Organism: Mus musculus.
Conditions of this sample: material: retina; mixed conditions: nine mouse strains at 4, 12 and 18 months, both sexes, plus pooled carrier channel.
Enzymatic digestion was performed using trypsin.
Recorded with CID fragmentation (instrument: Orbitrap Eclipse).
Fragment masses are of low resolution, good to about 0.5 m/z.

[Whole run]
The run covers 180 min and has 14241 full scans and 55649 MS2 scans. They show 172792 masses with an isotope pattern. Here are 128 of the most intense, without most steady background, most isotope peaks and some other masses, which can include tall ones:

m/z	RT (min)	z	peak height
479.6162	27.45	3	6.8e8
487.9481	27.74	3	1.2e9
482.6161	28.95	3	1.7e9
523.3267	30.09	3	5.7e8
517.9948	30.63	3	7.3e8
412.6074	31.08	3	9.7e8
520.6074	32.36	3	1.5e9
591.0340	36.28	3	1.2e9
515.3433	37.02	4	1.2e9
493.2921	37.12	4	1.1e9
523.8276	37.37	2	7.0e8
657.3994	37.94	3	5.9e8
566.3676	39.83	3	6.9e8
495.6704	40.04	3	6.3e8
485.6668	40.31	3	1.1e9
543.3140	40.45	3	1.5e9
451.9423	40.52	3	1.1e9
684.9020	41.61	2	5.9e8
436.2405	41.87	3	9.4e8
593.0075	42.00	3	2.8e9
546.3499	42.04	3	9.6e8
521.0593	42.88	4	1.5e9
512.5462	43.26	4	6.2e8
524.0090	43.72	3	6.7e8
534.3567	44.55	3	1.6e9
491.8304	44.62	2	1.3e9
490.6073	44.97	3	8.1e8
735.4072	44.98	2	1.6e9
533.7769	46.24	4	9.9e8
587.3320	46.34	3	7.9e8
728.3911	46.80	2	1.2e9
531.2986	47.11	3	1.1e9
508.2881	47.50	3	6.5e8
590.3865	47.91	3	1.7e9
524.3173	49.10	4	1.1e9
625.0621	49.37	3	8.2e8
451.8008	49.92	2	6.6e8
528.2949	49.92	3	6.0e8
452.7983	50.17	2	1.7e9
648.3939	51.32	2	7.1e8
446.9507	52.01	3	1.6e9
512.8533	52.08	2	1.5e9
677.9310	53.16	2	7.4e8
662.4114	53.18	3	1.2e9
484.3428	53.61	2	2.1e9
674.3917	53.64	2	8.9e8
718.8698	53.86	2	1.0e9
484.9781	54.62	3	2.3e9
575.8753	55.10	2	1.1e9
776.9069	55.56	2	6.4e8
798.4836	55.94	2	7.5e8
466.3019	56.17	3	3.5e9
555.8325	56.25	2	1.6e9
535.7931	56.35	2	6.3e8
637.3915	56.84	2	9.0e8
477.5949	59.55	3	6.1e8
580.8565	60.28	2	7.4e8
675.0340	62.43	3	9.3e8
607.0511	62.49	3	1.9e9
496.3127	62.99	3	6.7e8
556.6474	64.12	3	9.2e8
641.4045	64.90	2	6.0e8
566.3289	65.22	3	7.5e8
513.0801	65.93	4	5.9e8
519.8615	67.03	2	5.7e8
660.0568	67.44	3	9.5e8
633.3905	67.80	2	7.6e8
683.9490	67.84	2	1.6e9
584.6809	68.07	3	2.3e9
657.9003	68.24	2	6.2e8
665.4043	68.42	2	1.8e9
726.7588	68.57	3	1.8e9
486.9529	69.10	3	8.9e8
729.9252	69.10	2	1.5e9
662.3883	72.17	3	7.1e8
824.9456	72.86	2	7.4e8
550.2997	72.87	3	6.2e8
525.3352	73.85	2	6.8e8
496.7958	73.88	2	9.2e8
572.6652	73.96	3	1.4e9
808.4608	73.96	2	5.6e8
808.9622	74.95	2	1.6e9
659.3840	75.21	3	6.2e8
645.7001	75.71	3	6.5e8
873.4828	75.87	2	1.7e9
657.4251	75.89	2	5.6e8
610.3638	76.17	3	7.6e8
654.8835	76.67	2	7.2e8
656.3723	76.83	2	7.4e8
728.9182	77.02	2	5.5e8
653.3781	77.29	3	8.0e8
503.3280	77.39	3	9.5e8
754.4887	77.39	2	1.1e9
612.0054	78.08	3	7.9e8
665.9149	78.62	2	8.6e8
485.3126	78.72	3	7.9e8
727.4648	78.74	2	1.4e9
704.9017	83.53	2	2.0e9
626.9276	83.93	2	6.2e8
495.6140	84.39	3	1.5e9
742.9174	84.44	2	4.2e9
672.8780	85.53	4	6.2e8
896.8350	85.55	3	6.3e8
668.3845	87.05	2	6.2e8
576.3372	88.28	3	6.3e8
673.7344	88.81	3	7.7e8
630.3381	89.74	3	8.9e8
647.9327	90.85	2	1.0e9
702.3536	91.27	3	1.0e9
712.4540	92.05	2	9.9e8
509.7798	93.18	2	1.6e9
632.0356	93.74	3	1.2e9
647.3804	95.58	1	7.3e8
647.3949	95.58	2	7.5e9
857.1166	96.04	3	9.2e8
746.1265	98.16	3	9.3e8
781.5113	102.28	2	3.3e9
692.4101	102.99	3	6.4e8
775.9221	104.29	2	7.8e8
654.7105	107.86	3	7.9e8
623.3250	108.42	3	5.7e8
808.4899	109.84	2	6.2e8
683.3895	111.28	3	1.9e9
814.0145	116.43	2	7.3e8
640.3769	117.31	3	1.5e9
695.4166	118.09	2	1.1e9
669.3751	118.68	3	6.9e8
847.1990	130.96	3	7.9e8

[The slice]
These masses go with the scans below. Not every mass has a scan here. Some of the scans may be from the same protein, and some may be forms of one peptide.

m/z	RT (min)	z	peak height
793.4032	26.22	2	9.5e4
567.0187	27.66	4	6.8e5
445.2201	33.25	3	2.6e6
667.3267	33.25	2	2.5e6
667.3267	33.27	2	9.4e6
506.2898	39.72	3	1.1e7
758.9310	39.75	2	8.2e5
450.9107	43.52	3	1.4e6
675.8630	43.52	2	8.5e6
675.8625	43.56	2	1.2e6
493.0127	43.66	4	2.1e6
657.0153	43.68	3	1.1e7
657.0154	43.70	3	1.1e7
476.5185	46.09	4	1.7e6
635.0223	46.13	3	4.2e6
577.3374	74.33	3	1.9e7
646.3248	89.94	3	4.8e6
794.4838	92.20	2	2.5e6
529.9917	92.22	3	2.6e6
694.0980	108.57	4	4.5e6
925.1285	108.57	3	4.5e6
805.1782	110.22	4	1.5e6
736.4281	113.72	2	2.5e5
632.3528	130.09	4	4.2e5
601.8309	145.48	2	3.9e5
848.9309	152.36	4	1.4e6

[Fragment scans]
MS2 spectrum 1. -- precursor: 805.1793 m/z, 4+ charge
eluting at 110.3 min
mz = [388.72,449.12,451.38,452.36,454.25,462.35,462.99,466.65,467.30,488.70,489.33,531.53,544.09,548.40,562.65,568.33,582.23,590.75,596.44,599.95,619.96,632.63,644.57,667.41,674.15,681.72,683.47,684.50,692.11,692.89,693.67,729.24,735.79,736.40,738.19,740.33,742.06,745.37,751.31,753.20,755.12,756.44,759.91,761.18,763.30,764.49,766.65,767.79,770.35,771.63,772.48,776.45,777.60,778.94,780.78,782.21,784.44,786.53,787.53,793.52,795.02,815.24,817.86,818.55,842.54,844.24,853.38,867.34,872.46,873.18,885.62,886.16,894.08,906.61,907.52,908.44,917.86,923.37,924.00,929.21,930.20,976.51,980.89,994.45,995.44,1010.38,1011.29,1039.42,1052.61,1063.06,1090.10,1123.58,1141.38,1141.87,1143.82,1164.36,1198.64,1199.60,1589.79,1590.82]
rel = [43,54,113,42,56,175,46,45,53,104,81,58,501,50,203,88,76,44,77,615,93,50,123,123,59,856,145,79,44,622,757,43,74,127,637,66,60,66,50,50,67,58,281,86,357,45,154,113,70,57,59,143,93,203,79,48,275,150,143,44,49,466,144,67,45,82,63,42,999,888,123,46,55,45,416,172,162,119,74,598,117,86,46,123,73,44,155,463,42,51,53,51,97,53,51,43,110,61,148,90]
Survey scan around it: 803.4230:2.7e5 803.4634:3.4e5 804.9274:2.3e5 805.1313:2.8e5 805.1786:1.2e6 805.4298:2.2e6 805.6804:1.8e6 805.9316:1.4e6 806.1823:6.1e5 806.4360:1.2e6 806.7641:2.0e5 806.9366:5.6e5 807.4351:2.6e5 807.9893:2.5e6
Assigned peaks: 451.38 [y1] | 776.45 [y4] | 644.57 [y8 2+] | 766.65 [y10 2+] | 815.24 [y11 2+] | 544.09 [y11 3+] | 872.46 [y12 2+] | 929.21 [y13 2+] | 619.96 [y13 3+] | 1039.42 [y15 2+] | 907.52 [b6] | 994.45 [b7] | 1141.38 [b8] | 1198.64 [b9] | 599.95 [b9 2+] | 738.19 [b11 2+] | 1589.79 [b12] | 844.24 [b13 2+] | 917.86 [b14 2+] | 976.51 [b7-H2O] | 1123.58 [b8-H2O] | 786.53 [b12-H2O 2+] | 452.36 [y1 13C] | 777.60 [y4 13C] | 908.44 [b6 13C] | 995.44 [b7 13C] | 1199.60 [b9 13C] | 1590.82 [b12 13C]
Rank 1: (tmtpro)-STEATLSFGYLDPFPPEERPEVK(tmtpro)
ID confidence: firm, 99%

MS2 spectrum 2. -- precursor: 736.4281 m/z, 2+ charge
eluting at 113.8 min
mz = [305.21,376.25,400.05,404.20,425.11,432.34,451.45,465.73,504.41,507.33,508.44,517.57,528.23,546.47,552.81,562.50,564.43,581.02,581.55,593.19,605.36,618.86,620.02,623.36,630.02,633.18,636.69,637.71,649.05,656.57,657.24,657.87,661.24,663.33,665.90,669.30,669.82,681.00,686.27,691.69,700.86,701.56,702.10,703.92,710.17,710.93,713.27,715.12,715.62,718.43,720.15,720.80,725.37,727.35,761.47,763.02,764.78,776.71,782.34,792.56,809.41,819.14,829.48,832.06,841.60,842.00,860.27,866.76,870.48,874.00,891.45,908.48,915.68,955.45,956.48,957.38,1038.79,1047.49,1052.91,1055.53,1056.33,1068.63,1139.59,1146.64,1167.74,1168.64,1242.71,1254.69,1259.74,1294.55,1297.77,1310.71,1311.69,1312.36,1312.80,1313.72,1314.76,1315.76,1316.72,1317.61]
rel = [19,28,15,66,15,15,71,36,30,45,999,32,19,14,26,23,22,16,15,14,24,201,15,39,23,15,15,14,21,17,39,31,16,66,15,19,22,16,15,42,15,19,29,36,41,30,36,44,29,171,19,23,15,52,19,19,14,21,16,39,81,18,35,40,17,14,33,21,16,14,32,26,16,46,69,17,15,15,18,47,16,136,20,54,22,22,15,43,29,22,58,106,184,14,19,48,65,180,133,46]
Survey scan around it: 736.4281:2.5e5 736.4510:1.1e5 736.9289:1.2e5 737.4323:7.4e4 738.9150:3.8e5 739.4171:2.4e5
Assigned peaks: 663.33 [y5] | 955.45 [y7] | 1068.63 [y8] | 404.20 [b1] | 809.41 [b4] | 956.48 [b5] | 1055.53 [b6] | 1168.64 [b7] | 1297.77 [b8] | 376.25 [a1] | 727.35 [parent-H2O 2+] | 957.38 [b5 13C] | 1056.33 [b6 13C]
Rank 1: (tmtpro)-VLYEFVLER
ID confidence: good, 90%

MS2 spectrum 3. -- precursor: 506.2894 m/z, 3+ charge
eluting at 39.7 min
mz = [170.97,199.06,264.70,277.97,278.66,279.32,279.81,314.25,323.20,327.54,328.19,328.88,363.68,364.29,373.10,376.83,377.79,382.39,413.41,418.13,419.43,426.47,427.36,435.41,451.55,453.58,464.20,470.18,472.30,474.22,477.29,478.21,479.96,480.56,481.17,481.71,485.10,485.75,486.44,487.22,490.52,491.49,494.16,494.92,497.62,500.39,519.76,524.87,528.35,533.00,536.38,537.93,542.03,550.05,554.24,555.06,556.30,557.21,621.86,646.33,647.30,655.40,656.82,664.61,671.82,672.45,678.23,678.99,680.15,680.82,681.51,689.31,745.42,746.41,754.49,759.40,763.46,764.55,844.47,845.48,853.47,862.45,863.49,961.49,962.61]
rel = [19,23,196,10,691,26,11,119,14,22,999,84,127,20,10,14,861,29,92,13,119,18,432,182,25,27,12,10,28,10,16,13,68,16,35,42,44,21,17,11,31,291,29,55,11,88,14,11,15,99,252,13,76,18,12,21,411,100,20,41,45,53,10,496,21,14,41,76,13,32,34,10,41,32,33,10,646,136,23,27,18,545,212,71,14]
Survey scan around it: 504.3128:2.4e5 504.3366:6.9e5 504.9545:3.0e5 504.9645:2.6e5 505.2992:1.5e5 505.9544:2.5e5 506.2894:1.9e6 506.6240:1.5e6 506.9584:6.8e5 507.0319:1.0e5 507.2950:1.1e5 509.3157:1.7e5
Assigned peaks: 435.41 [y3] | 536.38 [y4] | 664.61 [y5] | 763.46 [y6] | 382.39 [y6 2+] | 862.45 [y7] | 961.49 [y8] | 419.43 [b2] | 556.30 [b3] | 278.66 [b3 2+] | 655.40 [b4] | 328.19 [b4 2+] | 754.49 [b5] | 377.79 [b5 2+] | 427.36 [b6 2+] | 491.49 [b7 2+] | 542.03 [b8 2+] | 533.00 [b8-H2O 2+] | 500.39 [parent-H2O 3+] | 557.21 [b3 13C] | 764.55 [y6 13C] | 863.49 [y7 13C] | 962.61 [y8 13C]
Rank 1: (tmtpro)-GGHVVVQTPYR
ID confidence: firm, 99%

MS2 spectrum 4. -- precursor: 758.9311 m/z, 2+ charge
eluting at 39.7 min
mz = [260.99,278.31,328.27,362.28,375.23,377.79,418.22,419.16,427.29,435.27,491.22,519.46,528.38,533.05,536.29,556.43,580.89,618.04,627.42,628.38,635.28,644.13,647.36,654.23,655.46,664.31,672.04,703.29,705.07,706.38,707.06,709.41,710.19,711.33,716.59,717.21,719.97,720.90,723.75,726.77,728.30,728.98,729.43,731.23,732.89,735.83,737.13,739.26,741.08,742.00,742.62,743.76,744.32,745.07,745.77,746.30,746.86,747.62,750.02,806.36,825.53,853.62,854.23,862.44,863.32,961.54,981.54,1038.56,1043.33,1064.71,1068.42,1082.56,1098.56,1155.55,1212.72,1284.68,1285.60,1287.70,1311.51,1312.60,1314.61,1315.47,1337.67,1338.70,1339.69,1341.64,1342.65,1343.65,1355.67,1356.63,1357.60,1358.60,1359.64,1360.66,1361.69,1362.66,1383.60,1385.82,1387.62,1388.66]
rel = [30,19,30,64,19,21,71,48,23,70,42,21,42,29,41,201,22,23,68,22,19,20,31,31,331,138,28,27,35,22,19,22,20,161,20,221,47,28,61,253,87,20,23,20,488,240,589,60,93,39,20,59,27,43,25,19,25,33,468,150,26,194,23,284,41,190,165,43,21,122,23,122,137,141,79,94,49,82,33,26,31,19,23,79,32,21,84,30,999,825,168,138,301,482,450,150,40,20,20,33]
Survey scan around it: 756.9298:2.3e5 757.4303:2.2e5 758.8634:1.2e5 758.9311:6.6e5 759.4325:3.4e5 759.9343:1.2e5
The same neutral mass as scan 3, in a different charge state and at about the same time. The peaks in common include scan 3's b3, b4, y3, y4, y5, y7 and y8.
Assigned peaks: 435.27 [y3] | 536.29 [y4] | 664.31 [y5] | 862.44 [y7] | 961.54 [y8] | 1098.56 [y9] | 1155.55 [y10] | 362.28 [b1] | 556.43 [b3] | 655.46 [b4] | 853.62 [b6] | 981.54 [b7] | 1082.56 [b8] | 1342.65 [b10] | 418.22 [y3-NH3] | 647.36 [y5-NH3] | 1064.71 [b8-H2O] | 528.38 [a3] | 627.42 [a4] | 825.53 [a6] | 750.02 [parent-H2O 2+] | 863.32 [y7 13C] | 1343.65 [b10 13C]
Rank 1: (tmtpro)-GGHVVVQTPYR
ID confidence: firm, 99%

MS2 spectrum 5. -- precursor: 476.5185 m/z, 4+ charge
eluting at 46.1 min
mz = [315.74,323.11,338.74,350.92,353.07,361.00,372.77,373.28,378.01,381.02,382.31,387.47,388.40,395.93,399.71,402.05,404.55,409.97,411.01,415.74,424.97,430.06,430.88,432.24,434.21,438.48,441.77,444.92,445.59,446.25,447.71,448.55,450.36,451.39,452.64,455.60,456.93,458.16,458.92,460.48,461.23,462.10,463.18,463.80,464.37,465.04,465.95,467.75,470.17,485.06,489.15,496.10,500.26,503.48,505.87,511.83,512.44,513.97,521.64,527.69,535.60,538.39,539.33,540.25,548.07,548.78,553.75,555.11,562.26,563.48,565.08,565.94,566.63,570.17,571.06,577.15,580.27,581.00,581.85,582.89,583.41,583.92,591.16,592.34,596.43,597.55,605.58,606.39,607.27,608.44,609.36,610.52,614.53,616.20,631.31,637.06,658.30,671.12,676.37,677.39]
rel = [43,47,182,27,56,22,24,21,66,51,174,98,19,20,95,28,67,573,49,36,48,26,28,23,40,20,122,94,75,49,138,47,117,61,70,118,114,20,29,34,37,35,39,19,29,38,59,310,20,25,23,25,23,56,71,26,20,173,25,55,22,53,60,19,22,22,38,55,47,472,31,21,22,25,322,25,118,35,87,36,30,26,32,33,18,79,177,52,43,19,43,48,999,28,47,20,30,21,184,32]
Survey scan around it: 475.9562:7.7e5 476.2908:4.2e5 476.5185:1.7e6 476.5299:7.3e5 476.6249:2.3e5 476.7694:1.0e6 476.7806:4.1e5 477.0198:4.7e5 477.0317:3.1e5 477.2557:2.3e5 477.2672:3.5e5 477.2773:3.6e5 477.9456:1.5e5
Assigned peaks: 399.71 [y4 2+] | 456.93 [y5 2+] | 513.97 [y6 2+] | 571.06 [y7 2+] | 614.53 [y8 2+] | 409.97 [y8 3+] | 563.48 [b2] | 676.37 [b3] | 677.39 [b3 13C]
Rank 1: (tmtpro)-EEISNNNPHLK(tmtpro)
ID confidence: good, 95%

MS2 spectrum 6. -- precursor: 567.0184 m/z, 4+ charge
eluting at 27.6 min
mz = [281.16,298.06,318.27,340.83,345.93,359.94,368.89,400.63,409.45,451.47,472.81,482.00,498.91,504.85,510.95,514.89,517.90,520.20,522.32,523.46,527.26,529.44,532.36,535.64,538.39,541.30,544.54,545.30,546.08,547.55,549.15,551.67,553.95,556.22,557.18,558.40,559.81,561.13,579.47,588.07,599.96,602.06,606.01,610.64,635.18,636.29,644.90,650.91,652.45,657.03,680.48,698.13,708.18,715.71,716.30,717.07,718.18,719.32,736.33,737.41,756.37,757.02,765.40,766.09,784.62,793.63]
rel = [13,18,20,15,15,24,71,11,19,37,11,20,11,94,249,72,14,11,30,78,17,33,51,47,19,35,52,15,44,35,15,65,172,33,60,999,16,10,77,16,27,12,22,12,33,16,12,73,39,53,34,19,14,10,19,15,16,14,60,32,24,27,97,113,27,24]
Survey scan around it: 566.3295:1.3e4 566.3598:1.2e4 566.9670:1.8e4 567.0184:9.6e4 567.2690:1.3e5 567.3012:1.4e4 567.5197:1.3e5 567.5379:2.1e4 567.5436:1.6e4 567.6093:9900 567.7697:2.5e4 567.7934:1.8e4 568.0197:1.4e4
Assigned peaks: 451.47 [y1] | 522.32 [y2] | 579.47 [y3] | 680.48 [y4] | 652.45 [y9 2+] | 765.40 [y11 2+] | 510.95 [y11 3+] | 635.18 [b5] | 736.33 [b6] | 504.85 [y11-H2O 3+] | 636.29 [b5 13C] | 737.41 [b6 13C]
Rank 1: C(cam)HAEHTPEEEIDHTGAK(tmtpro)
ID confidence: firm, 99%

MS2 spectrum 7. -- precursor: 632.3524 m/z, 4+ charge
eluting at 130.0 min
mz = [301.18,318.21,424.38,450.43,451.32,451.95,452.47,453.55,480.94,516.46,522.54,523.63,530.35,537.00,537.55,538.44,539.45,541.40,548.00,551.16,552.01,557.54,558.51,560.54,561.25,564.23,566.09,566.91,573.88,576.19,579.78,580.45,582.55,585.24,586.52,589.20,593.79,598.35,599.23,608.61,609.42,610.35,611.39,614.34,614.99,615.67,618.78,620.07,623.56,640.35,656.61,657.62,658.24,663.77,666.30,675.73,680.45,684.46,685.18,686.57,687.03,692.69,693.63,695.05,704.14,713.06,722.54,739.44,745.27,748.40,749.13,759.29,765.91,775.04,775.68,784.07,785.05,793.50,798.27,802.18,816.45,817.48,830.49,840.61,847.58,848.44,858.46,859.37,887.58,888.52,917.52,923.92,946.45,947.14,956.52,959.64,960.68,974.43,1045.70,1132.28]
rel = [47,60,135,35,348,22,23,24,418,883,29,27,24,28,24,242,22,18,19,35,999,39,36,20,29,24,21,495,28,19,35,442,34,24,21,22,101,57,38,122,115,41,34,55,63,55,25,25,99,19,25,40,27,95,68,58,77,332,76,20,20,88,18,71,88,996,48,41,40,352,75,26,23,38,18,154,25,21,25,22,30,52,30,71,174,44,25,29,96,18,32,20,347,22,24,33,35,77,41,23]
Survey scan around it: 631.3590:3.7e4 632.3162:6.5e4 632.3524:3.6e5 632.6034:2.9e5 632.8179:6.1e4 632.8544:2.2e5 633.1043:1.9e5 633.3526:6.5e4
Assigned peaks: 451.32 [y1] | 538.44 [y2] | 609.42 [y3] | 680.45 [y4] | 793.50 [y5] | 684.46 [y11 2+] | 713.06 [y12 2+] | 784.07 [y14 2+] | 847.58 [b5] | 424.38 [b5 2+] | 480.94 [b6 2+] | 516.46 [b7 2+] | 552.01 [b8 2+] | 580.45 [b9 2+] | 704.14 [y12-H2O 2+] | 748.40 [b4 or y13 2+] | 539.45 [y2 13C] | 610.35 [y3 13C] | 848.44 [b5 13C]
Rank 1: (tmtpro)-WADAVIAAGGDGTMLLAASK(tmtpro)
ID confidence: firm, 99%

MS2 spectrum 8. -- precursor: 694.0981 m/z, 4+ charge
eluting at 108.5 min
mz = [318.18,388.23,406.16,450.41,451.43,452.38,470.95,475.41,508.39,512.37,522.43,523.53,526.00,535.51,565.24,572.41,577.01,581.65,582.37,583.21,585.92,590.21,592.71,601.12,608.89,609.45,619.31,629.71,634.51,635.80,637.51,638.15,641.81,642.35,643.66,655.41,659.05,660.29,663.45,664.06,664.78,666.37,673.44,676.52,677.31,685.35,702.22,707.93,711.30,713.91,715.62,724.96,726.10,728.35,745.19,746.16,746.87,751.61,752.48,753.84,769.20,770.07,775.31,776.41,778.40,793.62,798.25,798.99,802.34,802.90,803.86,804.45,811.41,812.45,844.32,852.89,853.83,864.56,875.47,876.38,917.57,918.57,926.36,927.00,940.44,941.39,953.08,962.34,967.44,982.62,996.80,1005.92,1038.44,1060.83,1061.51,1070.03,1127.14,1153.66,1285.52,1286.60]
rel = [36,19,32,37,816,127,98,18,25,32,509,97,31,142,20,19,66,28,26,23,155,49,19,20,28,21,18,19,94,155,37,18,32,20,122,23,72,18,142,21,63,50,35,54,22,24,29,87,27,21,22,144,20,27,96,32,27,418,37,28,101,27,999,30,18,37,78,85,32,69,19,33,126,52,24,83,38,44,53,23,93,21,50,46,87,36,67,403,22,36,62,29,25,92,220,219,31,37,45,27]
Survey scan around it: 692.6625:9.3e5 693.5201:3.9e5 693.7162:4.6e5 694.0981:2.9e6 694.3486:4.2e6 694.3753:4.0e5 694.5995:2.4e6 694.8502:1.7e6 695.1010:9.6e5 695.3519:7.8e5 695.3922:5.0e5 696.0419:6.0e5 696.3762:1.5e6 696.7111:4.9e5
Assigned peaks: 451.43 [y1] | 522.43 [y2] | 663.45 [y9 2+] | 745.19 [y10 2+] | 852.89 [y12 2+] | 811.41 [b4] | 940.44 [b5] | 470.95 [b5 2+] | 535.51 [b6 2+] | 585.92 [b7 2+] | 1285.52 [b8] | 724.96 [b9 2+] | 962.34 [b13 2+] | 1070.03 [b15 2+] | 917.57 [y13 2+ or b12-H2O 2+] | 452.38 [y1 13C] | 523.53 [y2 13C] | 812.45 [b4 13C] | 941.39 [b5 13C] | 1286.60 [b8 13C]
Rank 1: (tmtpro)-YDDIEETN(deam)YFQQASELAK(tmtpro)
ID confidence: firm, 98%

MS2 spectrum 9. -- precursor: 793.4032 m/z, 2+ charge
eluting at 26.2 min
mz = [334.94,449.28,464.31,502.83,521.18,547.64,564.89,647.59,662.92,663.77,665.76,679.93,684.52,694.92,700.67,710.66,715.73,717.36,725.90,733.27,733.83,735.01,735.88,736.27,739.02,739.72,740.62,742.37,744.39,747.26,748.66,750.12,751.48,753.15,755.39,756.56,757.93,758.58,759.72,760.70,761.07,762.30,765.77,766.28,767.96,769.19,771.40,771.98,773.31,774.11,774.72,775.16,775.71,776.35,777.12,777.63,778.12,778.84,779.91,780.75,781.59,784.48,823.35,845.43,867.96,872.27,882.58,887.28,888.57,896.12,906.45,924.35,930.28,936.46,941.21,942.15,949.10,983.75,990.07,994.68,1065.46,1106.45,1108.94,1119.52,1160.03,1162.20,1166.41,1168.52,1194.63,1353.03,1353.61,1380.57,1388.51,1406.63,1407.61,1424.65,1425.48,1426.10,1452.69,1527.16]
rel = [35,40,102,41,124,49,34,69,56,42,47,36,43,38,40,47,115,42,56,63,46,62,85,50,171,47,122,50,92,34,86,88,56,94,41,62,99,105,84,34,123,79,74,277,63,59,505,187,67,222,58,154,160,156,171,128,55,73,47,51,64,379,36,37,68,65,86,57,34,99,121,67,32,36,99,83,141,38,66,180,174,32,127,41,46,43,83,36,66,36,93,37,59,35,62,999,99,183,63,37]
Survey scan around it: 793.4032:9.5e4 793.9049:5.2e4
Assigned peaks: 464.31 [y4] | 994.68 [y10] | 1065.46 [y11] | 1194.63 [y12] | 521.18 [b2] | 736.27 [b5] | 823.35 [b6] | 924.35 [b7] | 906.45 [b7-H2O] | 784.48 [parent-H2O 2+]
Rank 1: (tmtpro)-SEAGSSTPTTSTR
ID confidence: fair, 75%
Also possible: another sequence or form [speculative, 25%]

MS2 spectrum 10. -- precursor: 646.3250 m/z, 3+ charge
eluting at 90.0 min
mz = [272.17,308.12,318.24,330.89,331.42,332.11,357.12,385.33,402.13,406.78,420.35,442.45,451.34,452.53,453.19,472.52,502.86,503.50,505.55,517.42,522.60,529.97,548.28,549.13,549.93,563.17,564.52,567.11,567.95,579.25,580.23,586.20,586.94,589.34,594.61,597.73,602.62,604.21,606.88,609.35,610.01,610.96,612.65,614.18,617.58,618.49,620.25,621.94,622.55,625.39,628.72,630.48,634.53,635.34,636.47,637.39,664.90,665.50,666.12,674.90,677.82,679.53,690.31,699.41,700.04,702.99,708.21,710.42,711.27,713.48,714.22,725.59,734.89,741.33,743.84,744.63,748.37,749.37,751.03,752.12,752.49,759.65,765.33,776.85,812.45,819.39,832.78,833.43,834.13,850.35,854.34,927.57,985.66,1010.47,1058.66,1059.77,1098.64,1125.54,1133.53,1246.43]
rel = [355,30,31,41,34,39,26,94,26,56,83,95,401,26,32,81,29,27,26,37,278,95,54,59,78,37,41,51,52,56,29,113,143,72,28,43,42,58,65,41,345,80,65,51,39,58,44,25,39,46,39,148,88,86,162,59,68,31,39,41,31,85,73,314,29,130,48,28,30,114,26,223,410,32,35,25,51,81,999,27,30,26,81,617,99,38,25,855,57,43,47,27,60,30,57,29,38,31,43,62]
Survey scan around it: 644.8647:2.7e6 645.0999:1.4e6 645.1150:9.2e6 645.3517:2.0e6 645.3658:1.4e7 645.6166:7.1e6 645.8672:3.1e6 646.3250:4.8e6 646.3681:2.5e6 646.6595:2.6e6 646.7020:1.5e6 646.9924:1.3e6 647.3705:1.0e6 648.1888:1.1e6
Assigned peaks: 272.17 [y2] | 385.33 [y3] | 442.45 [y4] | 589.34 [y5] | 749.37 [y6] | 850.35 [y7] | 1010.47 [y8] | 1125.54 [y9] | 420.35 [b1] | 517.42 [b2] | 713.48 [b4] | 812.45 [b5] | 927.57 [b6] | 776.85 [b11 2+] | 833.43 [b12 2+]
Rank 1: (tmtpro)-DPPVVDC(cam)TC(cam)FGLPR
ID confidence: firm, 99%

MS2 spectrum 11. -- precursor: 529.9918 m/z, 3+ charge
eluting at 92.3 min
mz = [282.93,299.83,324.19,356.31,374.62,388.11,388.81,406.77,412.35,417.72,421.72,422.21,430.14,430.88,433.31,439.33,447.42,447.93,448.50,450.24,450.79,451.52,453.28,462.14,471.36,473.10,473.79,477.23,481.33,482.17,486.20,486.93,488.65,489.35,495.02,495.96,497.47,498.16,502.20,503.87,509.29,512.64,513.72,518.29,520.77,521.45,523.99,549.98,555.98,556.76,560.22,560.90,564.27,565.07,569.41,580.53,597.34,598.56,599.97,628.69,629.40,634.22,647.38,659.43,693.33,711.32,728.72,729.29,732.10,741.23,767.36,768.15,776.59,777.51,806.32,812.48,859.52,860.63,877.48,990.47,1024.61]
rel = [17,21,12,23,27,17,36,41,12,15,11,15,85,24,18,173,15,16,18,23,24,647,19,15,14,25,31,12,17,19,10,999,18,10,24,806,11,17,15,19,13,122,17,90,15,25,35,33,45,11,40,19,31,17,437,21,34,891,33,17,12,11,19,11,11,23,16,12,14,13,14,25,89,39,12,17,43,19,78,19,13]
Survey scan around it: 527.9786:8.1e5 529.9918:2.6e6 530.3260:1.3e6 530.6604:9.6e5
Assigned peaks: 451.52 [y1] | 598.56 [y2] | 299.83 [y2 2+] | 776.59 [b4] | 388.81 [b4 2+] | 877.48 [b5] | 439.33 [b5 2+] | 495.96 [b6 2+] | 569.41 [b7 2+] | 580.53 [y2-H2O] | 859.52 [b5-H2O] | 430.14 [b5-H2O 2+] | 486.93 [b6-H2O 2+] | 518.29 [y6-H2O 2+ or b2-NH3] | 777.51 [b4 13C] | 860.63 [b5-H2O 13C]
Rank 1: (tmtpro)-TEIQTIFK(tmtpro)
ID confidence: good, 95%

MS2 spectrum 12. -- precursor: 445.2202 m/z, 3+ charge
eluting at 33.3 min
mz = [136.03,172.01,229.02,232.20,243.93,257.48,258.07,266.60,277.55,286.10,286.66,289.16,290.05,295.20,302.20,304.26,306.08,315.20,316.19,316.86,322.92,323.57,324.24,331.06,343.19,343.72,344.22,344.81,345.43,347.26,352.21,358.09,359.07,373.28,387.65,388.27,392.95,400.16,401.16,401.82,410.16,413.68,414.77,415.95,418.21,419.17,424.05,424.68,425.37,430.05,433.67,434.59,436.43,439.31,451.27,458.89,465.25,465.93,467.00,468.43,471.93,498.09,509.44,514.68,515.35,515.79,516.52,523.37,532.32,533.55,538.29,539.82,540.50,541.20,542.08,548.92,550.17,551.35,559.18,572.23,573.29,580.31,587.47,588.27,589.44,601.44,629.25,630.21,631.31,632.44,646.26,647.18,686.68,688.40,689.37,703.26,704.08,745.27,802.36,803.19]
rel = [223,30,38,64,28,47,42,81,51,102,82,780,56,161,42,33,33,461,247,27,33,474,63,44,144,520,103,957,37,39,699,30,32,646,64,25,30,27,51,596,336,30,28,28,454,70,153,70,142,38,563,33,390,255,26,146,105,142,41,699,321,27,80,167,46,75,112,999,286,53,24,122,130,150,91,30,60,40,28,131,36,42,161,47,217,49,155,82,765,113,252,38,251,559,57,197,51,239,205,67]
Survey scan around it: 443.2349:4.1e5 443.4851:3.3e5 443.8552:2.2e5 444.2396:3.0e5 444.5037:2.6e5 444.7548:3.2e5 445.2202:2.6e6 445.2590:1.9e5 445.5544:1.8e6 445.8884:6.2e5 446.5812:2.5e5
Assigned peaks: 232.20 [y2] | 289.16 [y3] | 418.21 [y4] | 532.32 [y5] | 266.60 [y5 2+] | 295.20 [y6 2+] | 646.26 [y7] | 323.57 [y7 2+] | 703.26 [y8] | 352.21 [y8 2+] | 433.67 [y9 2+] | 468.43 [b1] | 631.31 [b2] | 688.40 [b3] | 745.27 [b4] | 802.36 [b5] | 401.82 [b5 2+] | 458.89 [b6 2+] | 523.37 [b7 2+] | 400.16 [y4-H2O] | 629.25 [y7-NH3] | 439.31 [parent-H2O 3+] | 136.03 [immonium Y] | 419.17 [y4 13C] | 630.21 [y7-NH3 13C] | 632.44 [b2 13C] | 647.18 [y7 13C] | 689.37 [b3 13C] | 704.08 [y8 13C] | 803.19 [b5 13C]
Rank 1: (tmtpro)-YYGGGNEGGR
ID confidence: firm, 99%

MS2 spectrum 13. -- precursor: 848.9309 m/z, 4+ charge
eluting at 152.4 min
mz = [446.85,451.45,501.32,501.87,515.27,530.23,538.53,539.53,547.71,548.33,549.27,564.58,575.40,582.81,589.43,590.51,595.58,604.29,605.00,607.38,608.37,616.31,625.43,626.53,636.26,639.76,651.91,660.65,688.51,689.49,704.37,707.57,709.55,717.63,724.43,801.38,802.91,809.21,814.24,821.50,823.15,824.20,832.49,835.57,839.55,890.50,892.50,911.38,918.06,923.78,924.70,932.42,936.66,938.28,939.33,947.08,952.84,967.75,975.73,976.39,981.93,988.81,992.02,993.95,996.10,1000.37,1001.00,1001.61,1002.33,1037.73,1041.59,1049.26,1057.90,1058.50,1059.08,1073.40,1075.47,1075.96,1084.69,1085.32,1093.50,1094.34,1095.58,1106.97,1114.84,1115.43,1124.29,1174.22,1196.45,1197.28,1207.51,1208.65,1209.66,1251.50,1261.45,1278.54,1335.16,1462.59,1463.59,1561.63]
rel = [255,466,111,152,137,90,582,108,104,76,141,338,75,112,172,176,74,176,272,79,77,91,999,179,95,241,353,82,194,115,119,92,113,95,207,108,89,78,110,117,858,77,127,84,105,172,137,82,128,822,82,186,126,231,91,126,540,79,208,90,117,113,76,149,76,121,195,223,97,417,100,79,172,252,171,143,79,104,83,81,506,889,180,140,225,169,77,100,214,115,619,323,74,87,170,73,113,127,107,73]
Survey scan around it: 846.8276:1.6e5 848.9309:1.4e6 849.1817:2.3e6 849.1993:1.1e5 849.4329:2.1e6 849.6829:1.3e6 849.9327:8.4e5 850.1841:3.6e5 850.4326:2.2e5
Assigned peaks: 451.45 [y1] | 538.53 [y2] | 625.43 [y3] | 724.43 [y4] | 839.55 [y5] | 952.84 [y6] | 988.81 [y14 2+] | 1093.50 [y16 2+] | 1251.50 [y19 2+] | 549.27 [b2] | 636.26 [b3] | 821.50 [b5] | 892.50 [b6] | 823.15 [b13 2+] | 967.75 [b15 2+] | 607.38 [y3-H2O] | 707.57 [b4 or y4-NH3] | 1207.51 [y18 2+ or b9] | 539.53 [y2 13C] | 626.53 [y3 13C]
Rank 1: (tmtpro)-LMSANASDLPLNIEC(cam)FMNDLDVSSK(tmtpro)
ID confidence: firm, 99%

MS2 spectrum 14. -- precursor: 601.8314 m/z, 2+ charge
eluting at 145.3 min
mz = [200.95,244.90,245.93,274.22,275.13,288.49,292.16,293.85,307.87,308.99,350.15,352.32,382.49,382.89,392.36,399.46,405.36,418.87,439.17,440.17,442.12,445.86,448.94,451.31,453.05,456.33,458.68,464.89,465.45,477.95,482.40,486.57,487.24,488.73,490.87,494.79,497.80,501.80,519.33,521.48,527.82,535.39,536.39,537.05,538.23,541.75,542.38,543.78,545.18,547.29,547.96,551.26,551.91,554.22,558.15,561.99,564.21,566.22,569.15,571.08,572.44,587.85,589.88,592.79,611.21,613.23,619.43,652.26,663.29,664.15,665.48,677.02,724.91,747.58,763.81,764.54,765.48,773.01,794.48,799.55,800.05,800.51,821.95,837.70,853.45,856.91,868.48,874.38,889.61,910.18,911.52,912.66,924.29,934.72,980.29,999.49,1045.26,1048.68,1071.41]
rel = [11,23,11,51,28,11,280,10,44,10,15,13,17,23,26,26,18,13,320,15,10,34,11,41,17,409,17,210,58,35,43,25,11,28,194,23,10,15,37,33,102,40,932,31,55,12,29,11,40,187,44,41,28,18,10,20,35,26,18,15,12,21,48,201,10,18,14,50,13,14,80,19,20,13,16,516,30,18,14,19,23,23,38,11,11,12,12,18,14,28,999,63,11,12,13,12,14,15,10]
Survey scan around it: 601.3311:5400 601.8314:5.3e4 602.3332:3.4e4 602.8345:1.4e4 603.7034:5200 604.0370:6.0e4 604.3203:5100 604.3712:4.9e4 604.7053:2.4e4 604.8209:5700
Assigned peaks: 292.16 [y2] | 439.17 [y3] | 538.23 [y4] | 652.26 [y5] | 551.26 [b2] | 665.48 [b3] | 764.54 [b4] | 911.52 [b5] | 592.79 [parent-H2O 2+] | 440.17 [y3 13C] | 765.48 [b4 13C] | 912.66 [b5 13C]
Rank 1: (tmtpro)-VFNVFC(cam)L
ID confidence: firm, 99%

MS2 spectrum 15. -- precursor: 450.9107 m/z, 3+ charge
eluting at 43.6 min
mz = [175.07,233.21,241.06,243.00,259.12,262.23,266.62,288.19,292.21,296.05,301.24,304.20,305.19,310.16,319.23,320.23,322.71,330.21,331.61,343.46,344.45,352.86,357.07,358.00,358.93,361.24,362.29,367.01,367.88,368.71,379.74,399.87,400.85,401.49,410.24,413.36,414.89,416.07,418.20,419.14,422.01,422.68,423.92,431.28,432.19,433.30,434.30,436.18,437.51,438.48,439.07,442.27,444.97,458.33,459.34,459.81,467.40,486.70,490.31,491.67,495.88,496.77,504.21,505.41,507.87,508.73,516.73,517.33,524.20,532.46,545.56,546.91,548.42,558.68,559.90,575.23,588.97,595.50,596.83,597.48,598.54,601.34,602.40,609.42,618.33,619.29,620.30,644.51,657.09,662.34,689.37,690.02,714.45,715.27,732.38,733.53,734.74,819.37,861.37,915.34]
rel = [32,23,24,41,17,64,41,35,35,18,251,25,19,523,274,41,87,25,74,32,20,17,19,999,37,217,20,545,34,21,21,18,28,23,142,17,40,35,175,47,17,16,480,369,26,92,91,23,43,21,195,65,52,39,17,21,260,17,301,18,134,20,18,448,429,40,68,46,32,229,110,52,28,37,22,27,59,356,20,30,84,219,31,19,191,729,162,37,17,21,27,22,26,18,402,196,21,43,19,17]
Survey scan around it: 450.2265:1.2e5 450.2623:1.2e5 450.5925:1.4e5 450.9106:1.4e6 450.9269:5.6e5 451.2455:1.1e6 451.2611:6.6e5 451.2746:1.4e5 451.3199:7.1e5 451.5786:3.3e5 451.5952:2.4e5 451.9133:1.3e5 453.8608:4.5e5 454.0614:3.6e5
Assigned peaks: 175.07 [y1] | 304.20 [y2] | 361.24 [y3] | 490.31 [y4] | 310.16 [y5 2+] | 732.38 [y6] | 819.37 [y7] | 410.24 [y7 2+] | 459.81 [y8 2+] | 433.30 [b1] | 532.46 [b2] | 431.28 [b5 2+] | 495.88 [b6 2+] | 358.00 [b4-H2O 2+ or y6-H2O 2+] | 367.01 [b4 2+ or y6 2+] | 601.34 [b3-H2O or y5-H2O] | 619.29 [y5 or b3] | 362.29 [y3 13C] | 733.53 [y6 13C]
Rank 1: (tmtpro)-QVSIEEGER
ID confidence: firm, 99%

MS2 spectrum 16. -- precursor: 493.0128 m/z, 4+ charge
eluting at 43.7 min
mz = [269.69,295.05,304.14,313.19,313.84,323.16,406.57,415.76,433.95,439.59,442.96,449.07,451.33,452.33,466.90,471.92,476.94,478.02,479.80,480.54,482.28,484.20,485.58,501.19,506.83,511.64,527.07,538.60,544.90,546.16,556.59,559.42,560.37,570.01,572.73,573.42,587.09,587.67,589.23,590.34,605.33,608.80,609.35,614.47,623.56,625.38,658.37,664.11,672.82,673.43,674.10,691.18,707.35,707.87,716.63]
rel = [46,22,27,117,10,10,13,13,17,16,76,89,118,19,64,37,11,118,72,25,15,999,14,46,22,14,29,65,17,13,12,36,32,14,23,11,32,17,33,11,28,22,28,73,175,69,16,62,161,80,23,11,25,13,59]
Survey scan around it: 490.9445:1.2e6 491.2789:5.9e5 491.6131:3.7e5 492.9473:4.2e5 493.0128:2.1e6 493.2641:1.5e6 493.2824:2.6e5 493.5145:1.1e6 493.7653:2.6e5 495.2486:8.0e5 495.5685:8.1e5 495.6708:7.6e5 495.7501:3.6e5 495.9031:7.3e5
Assigned peaks: 451.33 [y1] | 625.38 [y3] | 313.19 [y3 2+] | 572.73 [b7 2+] | 623.56 [b8 2+] | 672.82 [b9 2+] | 452.33 [y1 13C]
Rank 1: (tmtpro)-EC(cam)HLNADTVSSK(tmtpro)
ID confidence: firm, 98%

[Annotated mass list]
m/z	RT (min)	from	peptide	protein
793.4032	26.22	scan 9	(tmtpro)-SEAGSSTPTTSTR (uncertain)	Smarca4, if the peptide is right
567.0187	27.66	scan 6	C(cam)HAEHTPEEEIDHTGAK(tmtpro)	Hspa4l
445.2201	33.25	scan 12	(tmtpro)-YYGGGNEGGR	Hnrnpl
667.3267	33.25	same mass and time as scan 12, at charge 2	(tmtpro)-YYGGGNEGGR	Hnrnpl
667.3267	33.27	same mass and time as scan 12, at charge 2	(tmtpro)-YYGGGNEGGR	Hnrnpl
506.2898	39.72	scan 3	(tmtpro)-GGHVVVQTPYR	a variant or close relative of Slc17a7
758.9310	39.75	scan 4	(tmtpro)-GGHVVVQTPYR	a variant or close relative of Slc17a7
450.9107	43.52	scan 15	(tmtpro)-QVSIEEGER	Rab6a
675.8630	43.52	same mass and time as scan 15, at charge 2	(tmtpro)-QVSIEEGER	Rab6a
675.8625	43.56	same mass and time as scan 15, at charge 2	(tmtpro)-QVSIEEGER	Rab6a
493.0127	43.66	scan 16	(tmtpro)-EC(cam)HLNADTVSSK(tmtpro)	Ap2b1
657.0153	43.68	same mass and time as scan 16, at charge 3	(tmtpro)-EC(cam)HLNADTVSSK(tmtpro)	Ap2b1
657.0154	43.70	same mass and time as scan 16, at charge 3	(tmtpro)-EC(cam)HLNADTVSSK(tmtpro)	Ap2b1
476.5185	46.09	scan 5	(tmtpro)-EEISNNNPHLK(tmtpro)	Grpel1
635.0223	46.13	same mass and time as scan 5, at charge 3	(tmtpro)-EEISNNNPHLK(tmtpro)	Grpel1
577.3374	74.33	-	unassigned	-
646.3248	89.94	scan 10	(tmtpro)-DPPVVDC(cam)TC(cam)FGLPR	Slc17a7
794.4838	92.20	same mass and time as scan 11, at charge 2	(tmtpro)-TEIQTIFK(tmtpro)	Arfgap2
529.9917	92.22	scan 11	(tmtpro)-TEIQTIFK(tmtpro)	Arfgap2
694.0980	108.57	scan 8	(tmtpro)-YDDIEETN(deam)YFQQASELAK(tmtpro)	Ndufs1
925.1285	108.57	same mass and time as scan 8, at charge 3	(tmtpro)-YDDIEETN(deam)YFQQASELAK(tmtpro)	Ndufs1
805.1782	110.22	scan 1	(tmtpro)-STEATLSFGYLDPFPPEERPEVK(tmtpro)	Cntn1
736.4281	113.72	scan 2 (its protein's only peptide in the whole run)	(tmtpro)-VLYEFVLER	Ifrd1 (rests on one peptide)
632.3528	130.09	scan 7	(tmtpro)-WADAVIAAGGDGTMLLAASK(tmtpro)	Nadk2
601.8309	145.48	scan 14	(tmtpro)-VFNVFC(cam)L	Hnrnpl
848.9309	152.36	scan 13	(tmtpro)-LMSANASDLPLNIEC(cam)FMNDLDVSSK(tmtpro)	Hspa4l

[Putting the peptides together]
- Scans 3, 4 and 10: 2 peptides of Vesicular glutamate transporter 1 (Slc17a7, Q3TXX4) or of its close relatives.
- Scans 6 and 13: 2 peptides of Heat shock 70 kDa protein 4L (Hspa4l, P48722). These scans cover residues 276-300 and 540-556 of its 838 residues.
- Scans 12 and 14: 2 peptides of Heterogeneous nuclear ribonucleoprotein L (Hnrnpl, Q8R081). These scans cover residues 47-56 and 396-402 of its 586 residues.